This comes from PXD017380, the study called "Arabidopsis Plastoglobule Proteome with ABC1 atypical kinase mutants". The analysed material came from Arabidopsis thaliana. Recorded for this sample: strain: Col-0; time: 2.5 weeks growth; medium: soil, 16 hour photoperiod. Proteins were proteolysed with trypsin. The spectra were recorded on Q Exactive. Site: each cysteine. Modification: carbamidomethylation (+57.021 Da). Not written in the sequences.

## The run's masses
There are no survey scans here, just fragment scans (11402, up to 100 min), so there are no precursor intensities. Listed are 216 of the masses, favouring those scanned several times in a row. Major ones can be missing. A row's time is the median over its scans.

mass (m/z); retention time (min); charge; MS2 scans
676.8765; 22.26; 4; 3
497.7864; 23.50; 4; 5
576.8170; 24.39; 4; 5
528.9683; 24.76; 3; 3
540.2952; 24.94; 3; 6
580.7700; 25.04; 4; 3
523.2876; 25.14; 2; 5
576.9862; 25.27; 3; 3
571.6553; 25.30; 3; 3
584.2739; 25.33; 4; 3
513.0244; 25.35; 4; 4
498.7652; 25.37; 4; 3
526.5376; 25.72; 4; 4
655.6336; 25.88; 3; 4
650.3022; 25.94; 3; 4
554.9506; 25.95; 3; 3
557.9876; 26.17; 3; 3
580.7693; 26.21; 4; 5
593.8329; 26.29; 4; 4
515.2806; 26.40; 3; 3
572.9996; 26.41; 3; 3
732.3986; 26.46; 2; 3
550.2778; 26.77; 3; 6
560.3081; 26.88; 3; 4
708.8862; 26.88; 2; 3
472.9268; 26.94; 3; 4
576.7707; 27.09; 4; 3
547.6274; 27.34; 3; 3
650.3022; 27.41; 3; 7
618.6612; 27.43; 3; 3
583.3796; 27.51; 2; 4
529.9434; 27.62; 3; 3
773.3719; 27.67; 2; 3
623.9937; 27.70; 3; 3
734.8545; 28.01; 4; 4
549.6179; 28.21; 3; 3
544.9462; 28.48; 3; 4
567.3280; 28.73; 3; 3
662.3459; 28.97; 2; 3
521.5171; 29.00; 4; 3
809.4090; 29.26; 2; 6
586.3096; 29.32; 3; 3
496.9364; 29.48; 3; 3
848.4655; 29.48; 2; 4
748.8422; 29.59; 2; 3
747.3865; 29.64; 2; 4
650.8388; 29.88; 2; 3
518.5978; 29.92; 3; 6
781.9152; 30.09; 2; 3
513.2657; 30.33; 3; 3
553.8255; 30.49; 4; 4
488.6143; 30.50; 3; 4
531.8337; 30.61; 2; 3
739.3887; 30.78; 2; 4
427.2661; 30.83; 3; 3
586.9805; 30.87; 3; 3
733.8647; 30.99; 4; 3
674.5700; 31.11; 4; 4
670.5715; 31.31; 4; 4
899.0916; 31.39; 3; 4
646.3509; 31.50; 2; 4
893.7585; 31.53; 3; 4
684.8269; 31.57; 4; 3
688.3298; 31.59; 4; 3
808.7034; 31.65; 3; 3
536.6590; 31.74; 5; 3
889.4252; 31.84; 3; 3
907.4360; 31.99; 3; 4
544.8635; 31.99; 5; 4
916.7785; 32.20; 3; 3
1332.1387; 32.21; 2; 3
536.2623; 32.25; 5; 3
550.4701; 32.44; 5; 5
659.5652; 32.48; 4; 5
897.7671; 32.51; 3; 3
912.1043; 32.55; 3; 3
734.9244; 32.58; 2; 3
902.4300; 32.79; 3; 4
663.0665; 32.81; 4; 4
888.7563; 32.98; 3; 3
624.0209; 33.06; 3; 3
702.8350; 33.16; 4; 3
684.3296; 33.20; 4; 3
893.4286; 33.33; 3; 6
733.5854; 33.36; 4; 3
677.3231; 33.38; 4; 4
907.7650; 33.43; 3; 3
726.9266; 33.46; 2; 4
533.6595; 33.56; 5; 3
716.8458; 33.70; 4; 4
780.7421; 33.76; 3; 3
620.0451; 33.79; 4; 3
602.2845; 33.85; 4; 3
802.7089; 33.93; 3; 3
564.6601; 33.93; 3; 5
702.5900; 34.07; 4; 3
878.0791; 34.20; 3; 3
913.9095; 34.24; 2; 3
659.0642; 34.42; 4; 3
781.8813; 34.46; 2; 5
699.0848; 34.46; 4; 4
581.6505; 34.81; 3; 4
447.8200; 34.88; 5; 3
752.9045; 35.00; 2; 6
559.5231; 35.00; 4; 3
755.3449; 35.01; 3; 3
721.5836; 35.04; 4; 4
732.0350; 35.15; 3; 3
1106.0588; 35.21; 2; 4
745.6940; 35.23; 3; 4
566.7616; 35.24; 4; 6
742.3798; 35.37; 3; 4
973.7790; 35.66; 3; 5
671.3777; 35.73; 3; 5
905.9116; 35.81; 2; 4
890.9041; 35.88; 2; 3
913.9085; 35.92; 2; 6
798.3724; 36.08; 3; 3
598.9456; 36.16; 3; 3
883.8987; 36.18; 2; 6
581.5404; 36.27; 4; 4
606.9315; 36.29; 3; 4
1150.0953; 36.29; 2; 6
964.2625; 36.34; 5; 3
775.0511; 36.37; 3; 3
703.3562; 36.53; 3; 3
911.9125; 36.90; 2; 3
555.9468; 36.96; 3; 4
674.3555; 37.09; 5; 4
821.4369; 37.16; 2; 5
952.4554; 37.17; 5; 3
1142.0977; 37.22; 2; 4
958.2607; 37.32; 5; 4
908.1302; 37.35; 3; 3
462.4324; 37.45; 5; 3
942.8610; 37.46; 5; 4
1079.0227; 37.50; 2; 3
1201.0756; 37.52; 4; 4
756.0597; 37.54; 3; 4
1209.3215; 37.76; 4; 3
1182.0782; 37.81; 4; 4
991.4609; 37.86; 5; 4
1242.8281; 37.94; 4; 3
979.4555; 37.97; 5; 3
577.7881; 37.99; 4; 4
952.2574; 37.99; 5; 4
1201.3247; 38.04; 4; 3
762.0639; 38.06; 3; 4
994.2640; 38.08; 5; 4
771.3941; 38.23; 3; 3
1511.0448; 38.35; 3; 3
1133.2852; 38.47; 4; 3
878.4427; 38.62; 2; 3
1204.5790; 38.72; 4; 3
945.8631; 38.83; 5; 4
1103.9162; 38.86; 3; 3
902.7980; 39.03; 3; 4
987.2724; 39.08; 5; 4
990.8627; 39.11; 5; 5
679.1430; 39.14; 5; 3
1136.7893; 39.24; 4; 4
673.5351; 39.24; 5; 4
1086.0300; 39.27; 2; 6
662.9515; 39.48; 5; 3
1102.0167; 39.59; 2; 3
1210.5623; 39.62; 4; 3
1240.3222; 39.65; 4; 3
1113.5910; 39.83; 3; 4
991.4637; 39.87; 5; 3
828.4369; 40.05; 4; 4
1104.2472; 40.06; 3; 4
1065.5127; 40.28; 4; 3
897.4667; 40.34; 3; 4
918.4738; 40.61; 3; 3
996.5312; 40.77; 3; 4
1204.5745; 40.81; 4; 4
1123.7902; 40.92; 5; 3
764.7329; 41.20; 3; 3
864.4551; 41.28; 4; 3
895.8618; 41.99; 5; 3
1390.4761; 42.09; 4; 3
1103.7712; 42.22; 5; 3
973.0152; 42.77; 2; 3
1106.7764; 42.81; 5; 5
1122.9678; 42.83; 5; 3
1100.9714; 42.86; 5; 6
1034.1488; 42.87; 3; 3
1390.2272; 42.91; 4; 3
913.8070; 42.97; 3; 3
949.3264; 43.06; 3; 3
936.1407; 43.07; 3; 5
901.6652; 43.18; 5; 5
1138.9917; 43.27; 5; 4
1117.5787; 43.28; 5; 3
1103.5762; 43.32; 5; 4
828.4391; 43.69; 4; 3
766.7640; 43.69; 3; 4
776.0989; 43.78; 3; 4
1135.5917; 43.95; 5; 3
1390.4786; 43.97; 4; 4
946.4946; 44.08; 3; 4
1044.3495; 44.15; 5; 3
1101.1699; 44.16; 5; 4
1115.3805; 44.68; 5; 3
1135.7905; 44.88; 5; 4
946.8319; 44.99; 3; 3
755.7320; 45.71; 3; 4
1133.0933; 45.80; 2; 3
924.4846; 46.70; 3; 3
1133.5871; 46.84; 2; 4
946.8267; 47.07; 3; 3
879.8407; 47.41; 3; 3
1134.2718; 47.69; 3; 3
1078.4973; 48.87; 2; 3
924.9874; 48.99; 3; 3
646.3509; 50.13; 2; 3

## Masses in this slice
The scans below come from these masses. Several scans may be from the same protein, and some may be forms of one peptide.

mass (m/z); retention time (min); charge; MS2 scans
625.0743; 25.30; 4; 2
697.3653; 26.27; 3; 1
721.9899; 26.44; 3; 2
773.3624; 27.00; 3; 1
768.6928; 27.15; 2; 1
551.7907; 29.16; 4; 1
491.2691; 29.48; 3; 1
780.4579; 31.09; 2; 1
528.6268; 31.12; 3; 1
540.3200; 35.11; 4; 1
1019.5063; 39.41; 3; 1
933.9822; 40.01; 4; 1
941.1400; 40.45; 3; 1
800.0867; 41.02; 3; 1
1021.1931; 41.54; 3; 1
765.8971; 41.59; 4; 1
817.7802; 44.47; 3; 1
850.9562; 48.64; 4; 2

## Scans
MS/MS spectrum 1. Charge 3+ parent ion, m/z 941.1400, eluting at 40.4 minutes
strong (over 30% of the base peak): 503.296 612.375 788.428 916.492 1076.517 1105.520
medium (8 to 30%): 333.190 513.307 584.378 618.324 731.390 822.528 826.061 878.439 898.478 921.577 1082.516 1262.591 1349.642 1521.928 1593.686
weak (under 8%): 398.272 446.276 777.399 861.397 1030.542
Potential peptides:
#1 VDKGLVPLVGSYDESWCQGLDGLASR | 0.99
From: Fructose-bisphosphate aldolase 1, chloroplastic (FBA1, Q9SJU4)
Peak annotations: 333.190 (y3) | 446.276 (y4) | 503.296 (y5) | 513.307 (b5) | 584.378 (a6) | 612.375 (b6) | 618.324 (y6) | 788.428 (y8) | 822.528 (b8) | 898.478 (y9-H2O) | 916.492 (y9) | 921.577 (b9) | 1076.517 (y10) | 1105.520 (y20^2) | 1262.591 (y11) | 1349.642 (y12) | 1593.686 (y14)

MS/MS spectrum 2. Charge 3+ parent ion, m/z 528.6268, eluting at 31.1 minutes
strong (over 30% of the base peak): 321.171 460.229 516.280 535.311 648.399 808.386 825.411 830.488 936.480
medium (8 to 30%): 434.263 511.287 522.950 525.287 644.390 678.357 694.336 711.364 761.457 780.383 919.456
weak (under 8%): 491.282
Potential peptides:
#1 LLNSIENKITLSSK and an aluminium ion in place of three protons (+23.958 Da), position not fixed by the fragments | 0.40
From: Probable plastid-lipid-associated protein 9, chloroplastic (PAP9, Q9M2P7), if the peptide is right
Peak annotations: 434.263 (y4) | 460.229 (b8-NH3^2) | 516.280 (b9-H2O^2) | 522.950 (precursor-NH3^3) | 525.287 (b9^2) | 535.311 (y5) | 648.399 (y6) | 694.336 (b6) | 780.383 (a7) | 808.386 (b7) | 919.456 (b8-NH3) | 936.480 (b8)

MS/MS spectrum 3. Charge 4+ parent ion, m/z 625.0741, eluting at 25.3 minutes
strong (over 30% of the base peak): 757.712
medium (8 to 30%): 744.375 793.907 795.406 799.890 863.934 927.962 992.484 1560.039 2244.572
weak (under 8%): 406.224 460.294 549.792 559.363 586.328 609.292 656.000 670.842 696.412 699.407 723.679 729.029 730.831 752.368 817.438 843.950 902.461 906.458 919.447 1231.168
Potential peptides:
#1 IISSIEQKEESRGNDDHVTAIR | 0.99
From: 14-3-3-like protein GF14 omega (GRF2, Q01525)
Peak annotations: 406.224 (y7^2) | 460.294 (y4) | 559.363 (y5) | 670.842 (y12^2) | 696.412 (y6) | 757.712 (y20^3) | 795.406 (y21^3) | 799.890 (y14^2) | 863.934 (y15^2) | 919.447 (y16-NH3^2) | 927.962 (y16^2) | 992.484 (y17^2)

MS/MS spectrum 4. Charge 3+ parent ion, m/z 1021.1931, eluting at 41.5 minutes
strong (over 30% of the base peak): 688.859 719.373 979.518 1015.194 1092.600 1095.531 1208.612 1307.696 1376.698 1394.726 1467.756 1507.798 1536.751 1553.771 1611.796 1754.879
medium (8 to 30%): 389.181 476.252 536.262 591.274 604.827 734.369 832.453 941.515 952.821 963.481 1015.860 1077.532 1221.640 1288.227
Potential peptides:
#1 VMFERFPSTLVSLSNMEIFIKDNNTK at M+1 | 0.90
From: Probable plastid-lipid-associated protein 9, chloroplastic (PAP9, Q9M2P7)
Peak annotations: 476.252 (y4) | 591.274 (y5) | 688.859 (b12-H2O^2) | 719.373 (y6) | 832.453 (y7) | 979.518 (y8) | 1015.194 (precursor-NH3^3) | 1077.532 (b9-H2O) | 1092.600 (y9) | 1095.531 (b9) | 1208.612 (b10) | 1221.640 (y10) | 1307.696 (b11) | 1376.698 (b12-H2O) | 1394.726 (b12) | 1507.798 (b13) | 1536.751 (y13-NH3) | 1553.771 (y13)

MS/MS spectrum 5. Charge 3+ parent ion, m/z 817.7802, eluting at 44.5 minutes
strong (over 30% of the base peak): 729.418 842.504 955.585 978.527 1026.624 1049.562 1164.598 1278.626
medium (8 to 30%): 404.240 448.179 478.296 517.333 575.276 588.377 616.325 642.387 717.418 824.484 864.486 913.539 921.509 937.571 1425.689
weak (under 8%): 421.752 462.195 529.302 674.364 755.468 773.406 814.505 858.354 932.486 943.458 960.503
Potential peptides:
#1 LSAKESLILAFNDAGGFEALVTGK | 0.99
From: Probable plastid-lipid-associated protein 9, chloroplastic (PAP9, Q9M2P7)
Peak annotations: 421.752 (b8^2) | 478.296 (b9^2) | 517.333 (y5) | 529.302 (b5) | 588.377 (y6) | 616.325 (b6) | 717.418 (y7) | 729.418 (b7) | 814.505 (a8) | 824.484 (b8-H2O) | 842.504 (b8) | 864.486 (y8) | 921.509 (y9) | 932.486 (b18^2) | 937.571 (b9-H2O) | 955.585 (b9) | 960.503 (y10-H2O) | 978.527 (y10) | 1026.624 (b10) | 1049.562 (y11) | 1164.598 (y12) | 1278.626 (y13) | 1425.689 (y14)

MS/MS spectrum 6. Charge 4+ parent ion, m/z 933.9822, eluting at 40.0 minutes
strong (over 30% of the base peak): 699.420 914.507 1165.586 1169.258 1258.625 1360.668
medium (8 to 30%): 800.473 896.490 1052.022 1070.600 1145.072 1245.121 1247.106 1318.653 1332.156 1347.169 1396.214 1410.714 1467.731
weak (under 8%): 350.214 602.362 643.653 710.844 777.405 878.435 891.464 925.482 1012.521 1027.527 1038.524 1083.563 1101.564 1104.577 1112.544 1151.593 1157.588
Potential peptides:
#1 LNPTPRPTTSPYLEGRWSFEWFGVNTPGSLAVR | 0.90
From: Probable plastid-lipid-associated protein 9, chloroplastic (PAP9, Q9M2P7)
Peak annotations: 350.214 (y7^2) | 602.362 (y6) | 699.420 (y7) | 777.405 (b20^3) | 800.473 (y8) | 896.490 (y9-H2O) | 914.507 (y9) | 1027.527 (b18^2) | 1070.600 (y11) | 1083.563 (y19^2) | 1165.586 (b20^2) | 1169.258 (y31^3) | 1258.625 (b21^2) | 1332.156 (b22^2) | 1360.668 (b23^2)

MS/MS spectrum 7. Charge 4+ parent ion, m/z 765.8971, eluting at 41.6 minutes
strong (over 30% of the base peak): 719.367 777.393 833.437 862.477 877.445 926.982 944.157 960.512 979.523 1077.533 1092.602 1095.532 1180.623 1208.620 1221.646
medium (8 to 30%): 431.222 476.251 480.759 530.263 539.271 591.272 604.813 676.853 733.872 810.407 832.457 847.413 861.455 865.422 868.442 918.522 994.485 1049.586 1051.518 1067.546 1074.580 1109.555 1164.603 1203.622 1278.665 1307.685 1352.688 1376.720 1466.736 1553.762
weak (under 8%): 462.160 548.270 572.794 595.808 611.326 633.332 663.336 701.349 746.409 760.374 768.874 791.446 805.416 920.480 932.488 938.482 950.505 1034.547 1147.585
Potential peptides:
#1 VMFERFPSTLVSLSNMEIFIKDNNTK | 0.99
From: Probable plastid-lipid-associated protein 9, chloroplastic (PAP9, Q9M2P7)
Peak annotations: 476.251 (y4) | 539.271 (b9-H2O^2) | 548.270 (b9^2) | 591.272 (y5) | 595.808 (b10-H2O^2) | 604.813 (b10^2) | 611.326 (y10^2) | 663.336 (b5) | 676.853 (y11^2) | 701.349 (y6-H2O) | 719.367 (y6) | 733.872 (y12^2) | 768.874 (y13-NH3^2) | 777.393 (y13^2) | 810.407 (b6) | 832.457 (y7) | 868.442 (y15-H2O^2) | 877.445 (y15^2) | 926.982 (y16^2) | 938.482 (b24^3) | 944.157 (y24^3) | 979.523 (y8) | 994.485 (b8) | 1067.546 (a9) | 1074.580 (y9-H2O) | 1077.533 (b9-H2O) | 1092.602 (y9) | 1095.532 (b9) | 1180.623 (a10) | 1203.622 (y10-H2O) | 1208.620 (b10) | 1221.646 (y10) | 1307.685 (b11) | 1352.688 (y11) | 1376.720 (b12-H2O) | 1466.736 (y12) | 1553.762 (y13)

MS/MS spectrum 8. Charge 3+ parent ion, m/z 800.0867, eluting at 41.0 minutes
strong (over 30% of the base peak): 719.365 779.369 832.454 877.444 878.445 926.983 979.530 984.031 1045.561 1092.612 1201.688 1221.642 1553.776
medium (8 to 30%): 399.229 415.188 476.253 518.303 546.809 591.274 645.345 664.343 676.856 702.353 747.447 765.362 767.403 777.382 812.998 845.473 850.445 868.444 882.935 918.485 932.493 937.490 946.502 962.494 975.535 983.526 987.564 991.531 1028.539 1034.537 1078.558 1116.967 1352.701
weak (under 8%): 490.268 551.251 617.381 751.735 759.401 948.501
Against scan 7, the neutral mass is about 662.32 Da lighter. Recurring here: that scan's y9, y10, y11, y11^2, y13, y13^2, y15^2 and y16^2.
Potential peptides:
#1 FPSTLVSLSNMEIFIKDNNTK | 0.99
From: Probable plastid-lipid-associated protein 9, chloroplastic (PAP9, Q9M2P7)
Peak annotations: 399.229 (int PSTL) | 476.253 (y4) | 490.268 (y8^2) | 546.809 (y9^2) | 591.274 (y5) | 676.856 (y11^2) | 702.353 (y6-NH3) | 719.365 (y6) | 777.382 (y13^2) | 832.454 (y7) | 845.473 (b8) | 868.444 (y15-H2O^2) | 877.444 (y15^2) | 918.485 (y16-NH3^2) | 926.983 (y16^2) | 932.493 (b9) | 962.494 (y8-NH3) | 979.530 (y8) | 983.526 (y17^2) | 1028.539 (b10-H2O) | 1092.612 (y9) | 1221.642 (y10) | 1352.701 (y11) | 1553.776 (y13)

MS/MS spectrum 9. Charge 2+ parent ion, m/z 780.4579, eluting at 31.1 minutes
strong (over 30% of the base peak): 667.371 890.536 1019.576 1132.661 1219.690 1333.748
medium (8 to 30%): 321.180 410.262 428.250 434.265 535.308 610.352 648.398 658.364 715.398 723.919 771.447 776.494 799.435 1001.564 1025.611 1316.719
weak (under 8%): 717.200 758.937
Potential peptides:
#1 LLNSIENKITLSSK | 0.99
From: Probable plastid-lipid-associated protein 9, chloroplastic (PAP9, Q9M2P7)
Peak annotations: 321.180 (y3) | 428.250 (b4) | 434.265 (y4) | 535.308 (y5) | 610.352 (y11^2) | 648.398 (y6) | 658.364 (y12-H2O^2) | 667.371 (y12^2) | 715.398 (y13-NH3^2) | 723.919 (y13^2) | 771.447 (precursor-H2O^2) | 776.494 (y7) | 890.536 (y8) | 1001.564 (y9-H2O) | 1019.576 (y9) | 1025.611 (b9) | 1132.661 (y10) | 1219.690 (y11) | 1316.719 (y12-NH3) | 1333.748 (y12)

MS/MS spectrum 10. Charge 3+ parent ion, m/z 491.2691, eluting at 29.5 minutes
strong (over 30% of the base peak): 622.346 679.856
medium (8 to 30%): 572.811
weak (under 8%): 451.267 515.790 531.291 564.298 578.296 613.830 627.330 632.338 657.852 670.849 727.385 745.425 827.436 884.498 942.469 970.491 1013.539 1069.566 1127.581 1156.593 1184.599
Potential peptides:
#1 IDVNERITNLER | 0.99
From: Probable plastid-lipid-associated protein 9, chloroplastic (PAP9, Q9M2P7)
Peak annotations: 451.267 (y7^2) | 515.790 (y8^2) | 531.291 (y4) | 564.298 (y9-NH3^2) | 572.811 (y9^2) | 613.830 (y10-NH3^2) | 622.346 (y10^2) | 632.338 (y5) | 670.849 (y11-H2O^2) | 679.856 (y11^2) | 727.385 (b6) | 745.425 (y6) | 884.498 (y7-NH3) | 1013.539 (y8-NH3) | 1127.581 (y9-NH3)

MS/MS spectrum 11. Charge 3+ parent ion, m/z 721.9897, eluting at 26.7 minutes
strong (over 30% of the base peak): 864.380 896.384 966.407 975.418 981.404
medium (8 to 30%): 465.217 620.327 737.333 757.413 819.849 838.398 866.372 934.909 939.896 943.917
Potential peptides:
#1 TIASPGHGIM[+15.9949]AMDESNATCGK | 0.70
#2 TIASPGHGIMAM[+15.9949]DESNATCGK | 0.15
The peaks do not settle the modification site.
From: Fructose-bisphosphate aldolase 1, chloroplastic (FBA1, Q9SJU4)
Peak annotations for the first candidate: 465.217 (y4) | 737.333 (y7) | 864.380 (y17-CH4SO^2) | 866.372 (y8) | 896.384 (y17^2) | 939.896 (y18^2) | 966.407 (y19-H2O^2) | 975.418 (y19^2) | 981.404 (y9)

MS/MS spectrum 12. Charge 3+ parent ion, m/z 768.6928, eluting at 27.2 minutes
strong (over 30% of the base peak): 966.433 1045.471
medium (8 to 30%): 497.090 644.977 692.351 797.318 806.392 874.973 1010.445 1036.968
Potential peptides:
#1 TIASPGHGIMAMDESNATCGKR | 0.60
From: Fructose-bisphosphate aldolase 1, chloroplastic (FBA1, Q9SJU4), if the peptide is right
Peak annotations: 692.351 (y6) | 806.392 (y7) | 966.433 (y18^2) | 1036.968 (y20-NH3^2) | 1045.471 (y20^2)

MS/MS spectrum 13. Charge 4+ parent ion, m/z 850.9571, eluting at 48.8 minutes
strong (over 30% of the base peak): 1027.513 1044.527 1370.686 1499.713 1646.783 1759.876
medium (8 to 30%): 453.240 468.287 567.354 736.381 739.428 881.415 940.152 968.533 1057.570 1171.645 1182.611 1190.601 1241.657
Potential peptides:
#1 TLLVSAPGLGQYISGAILFEETLYQSTTDGKK | 0.90
From: Fructose-bisphosphate aldolase 1, chloroplastic (FBA1, Q9SJU4)
Peak annotations: 567.354 (b6-H2O) | 736.381 (y7) | 739.428 (b8) | 1027.513 (y9) | 1044.527 (y19^2) | 1182.611 (y21^2) | 1241.657 (y11) | 1370.686 (y12) | 1499.713 (y13) | 1646.783 (y14) | 1759.876 (y15)

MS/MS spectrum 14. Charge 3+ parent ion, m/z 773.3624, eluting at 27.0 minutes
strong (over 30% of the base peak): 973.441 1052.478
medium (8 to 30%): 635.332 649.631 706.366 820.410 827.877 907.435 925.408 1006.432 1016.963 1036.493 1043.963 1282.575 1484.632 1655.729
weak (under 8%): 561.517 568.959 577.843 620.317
Potential peptides:
#1 TIASPGHGIMAMDESNATCGK[+14.0157]R | 0.35
From: Fructose-bisphosphate aldolase 1, chloroplastic (FBA1, Q9SJU4), if the peptide is right
Peak annotations: 635.332 (y5) | 706.366 (y6) | 820.410 (y7) | 827.877 (y15^2) | 907.435 (y8) | 973.441 (y18^2) | 1016.963 (y19^2) | 1036.493 (y9) | 1043.963 (y20-NH3^2) | 1052.478 (y20^2) | 1282.575 (b13) | 1484.632 (y13)

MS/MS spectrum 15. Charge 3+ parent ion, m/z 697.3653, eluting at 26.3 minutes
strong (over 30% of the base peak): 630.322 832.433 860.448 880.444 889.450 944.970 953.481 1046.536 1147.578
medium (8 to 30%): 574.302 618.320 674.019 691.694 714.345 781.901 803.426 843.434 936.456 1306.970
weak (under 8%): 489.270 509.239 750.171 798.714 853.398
Potential peptides:
#1 ALQNTCLK[+14.0157]TWGGKEENVK | 0.85
From: Fructose-bisphosphate aldolase 1, chloroplastic (FBA1, Q9SJU4)
Peak annotations: 489.270 (y4) | 574.302 (y10^2) | 618.320 (y5) | 691.694 (precursor-NH3^3) | 781.901 (y13^2) | 803.426 (y7) | 832.433 (y14^2) | 843.434 (y8-NH3) | 860.448 (y8) | 880.444 (y15-H2O^2) | 889.450 (y15^2) | 944.970 (y16-NH3^2) | 953.481 (y16^2) | 1046.536 (y9) | 1147.578 (y10)

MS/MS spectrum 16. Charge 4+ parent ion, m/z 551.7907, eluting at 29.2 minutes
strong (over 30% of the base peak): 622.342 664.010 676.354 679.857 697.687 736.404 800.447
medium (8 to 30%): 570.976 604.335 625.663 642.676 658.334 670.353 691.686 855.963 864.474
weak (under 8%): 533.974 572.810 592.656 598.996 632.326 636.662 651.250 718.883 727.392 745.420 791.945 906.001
Compared with scan 10, the neutral mass is about 732.35 Da heavier. Shared peaks include that scan's y5, y6, y9^2, y10^2 and y11^2.
Potential peptides:
#1 ITDM[+15.9949]QKIDVNERITNLER | 0.99
From: Probable plastid-lipid-associated protein 9, chloroplastic (PAP9, Q9M2P7)
Peak annotations: 533.974 (y13^3) | 572.810 (y9^2) | 622.342 (y10^2) | 625.663 (y15^3) | 632.326 (y5) | 664.010 (y16^3) | 679.857 (y11^2) | 697.687 (y17^3) | 727.392 (y12-H2O^2) | 736.404 (y12^2) | 745.420 (y6) | 791.945 (y13-NH3^2) | 800.447 (y13^2) | 855.963 (y14-NH3^2) | 864.474 (y14^2)

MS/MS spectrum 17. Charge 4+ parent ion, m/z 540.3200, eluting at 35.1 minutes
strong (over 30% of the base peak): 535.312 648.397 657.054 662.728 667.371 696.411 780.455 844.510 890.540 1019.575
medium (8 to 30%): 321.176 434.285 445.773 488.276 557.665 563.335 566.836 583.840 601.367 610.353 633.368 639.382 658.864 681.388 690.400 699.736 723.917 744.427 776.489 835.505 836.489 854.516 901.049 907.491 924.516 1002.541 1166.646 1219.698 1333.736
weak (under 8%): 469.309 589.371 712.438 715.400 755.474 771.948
Against scan 9, this peptide measures about 598.35 Da heavier. The peaks in common include scan 9's y7, y8, y9, y11, y11^2, y12, y12^2 and y13^2.
Potential peptides:
#1 ATANIKLLNSIENKITLSSK | 0.99
From: Probable plastid-lipid-associated protein 9, chloroplastic (PAP9, Q9M2P7)
Peak annotations: 321.176 (y3) | 445.773 (y8^2) | 535.312 (y5) | 563.335 (y15^3) | 566.836 (y10^2) | 610.353 (y11^2) | 648.397 (y6) | 658.864 (y12-NH3^2) | 662.728 (y18^3) | 667.371 (y12^2) | 696.411 (y19^3) | 712.438 (b7) | 715.400 (y13-NH3^2) | 723.917 (y13^2) | 771.948 (y14-NH3^2) | 776.489 (y7) | 780.455 (y14^2) | 835.505 (y15-H2O^2) | 844.510 (y15^2) | 890.540 (y8) | 901.049 (y16^2) | 1002.541 (y9-NH3) | 1019.575 (y9) | 1219.698 (y11) | 1333.736 (y12)

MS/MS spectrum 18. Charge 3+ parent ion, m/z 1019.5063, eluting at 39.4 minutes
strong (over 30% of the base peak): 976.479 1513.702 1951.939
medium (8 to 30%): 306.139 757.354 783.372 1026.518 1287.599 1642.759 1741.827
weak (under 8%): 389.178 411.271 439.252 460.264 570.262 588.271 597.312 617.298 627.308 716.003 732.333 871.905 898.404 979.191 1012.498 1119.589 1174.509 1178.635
Potential peptides:
#1 YAAISQDSGLVPIVEPEIM[+31.9898]LDGEHGIDR | 0.40
From: Fructose-bisphosphate aldolase 1, chloroplastic (FBA1, Q9SJU4), if the peptide is right
Peak annotations: 306.139 (b3) | 597.312 (y5) | 617.298 (b6-NH3) | 732.333 (b7-NH3) | 757.354 (y13^2) | 783.372 (y7) | 898.404 (y8) | 976.479 (y17^2) | 1174.509 (y10) | 1287.599 (y11) | 1513.702 (y13) | 1642.759 (y14) | 1741.827 (y15) | 1951.939 (y17)

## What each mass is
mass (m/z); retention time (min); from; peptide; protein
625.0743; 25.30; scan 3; IISSIEQKEESRGNDDHVTAIR; GRF2
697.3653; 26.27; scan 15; ALQNTCLK[+14.0157]TWGGKEENVK; FBA1
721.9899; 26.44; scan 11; TIASPGHGIM[+15.9949]AMDESNATCGK (site uncertain); FBA1
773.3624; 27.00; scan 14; TIASPGHGIMAMDESNATCGK[+14.0157]R (only a guess); FBA1, if the peptide is right
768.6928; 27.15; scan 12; TIASPGHGIMAMDESNATCGKR (uncertain); FBA1, if the peptide is right
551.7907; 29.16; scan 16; ITDM[+15.9949]QKIDVNERITNLER; PAP9
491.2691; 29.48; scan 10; IDVNERITNLER; PAP9
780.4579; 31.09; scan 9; LLNSIENKITLSSK; PAP9
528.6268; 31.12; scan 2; LLNSIENKITLSSK with an aluminium ion in place of three protons (+23.958 Da) (unlocalised) (only a guess); PAP9, if the peptide is right
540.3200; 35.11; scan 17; ATANIKLLNSIENKITLSSK; PAP9
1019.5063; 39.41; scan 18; YAAISQDSGLVPIVEPEIM[+31.9898]LDGEHGIDR (only a guess); FBA1, if the peptide is right
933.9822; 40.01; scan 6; LNPTPRPTTSPYLEGRWSFEWFGVNTPGSLAVR; PAP9
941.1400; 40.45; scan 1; VDKGLVPLVGSYDESWCQGLDGLASR; FBA1
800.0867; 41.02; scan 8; FPSTLVSLSNMEIFIKDNNTK; PAP9
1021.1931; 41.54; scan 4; VMFERFPSTLVSLSNMEIFIKDNNTK at M+1; PAP9
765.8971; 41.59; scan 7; VMFERFPSTLVSLSNMEIFIKDNNTK; PAP9
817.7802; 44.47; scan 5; LSAKESLILAFNDAGGFEALVTGK; PAP9
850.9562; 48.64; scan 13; TLLVSAPGLGQYISGAILFEETLYQSTTDGKK; FBA1

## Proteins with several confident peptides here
- Scans 1, 11, 13 and 15: 4 peptides of Fructose-bisphosphate aldolase 1, chloroplastic (FBA1, Q9SJU4). These scans cover residues 62-82, 101-132, 148-173 and 341-358 of its 399 residues. Scans 12, 14 and 18 may belong here too.
- Scans 4, 5, 6, 7, 8, 9, 10, 16 and 17: 8 peptides of Probable plastid-lipid-associated protein 9, chloroplastic (PAP9, Q9M2P7). These scans cover residues 74-194 of its 308 residues. Scan 2 may belong here too.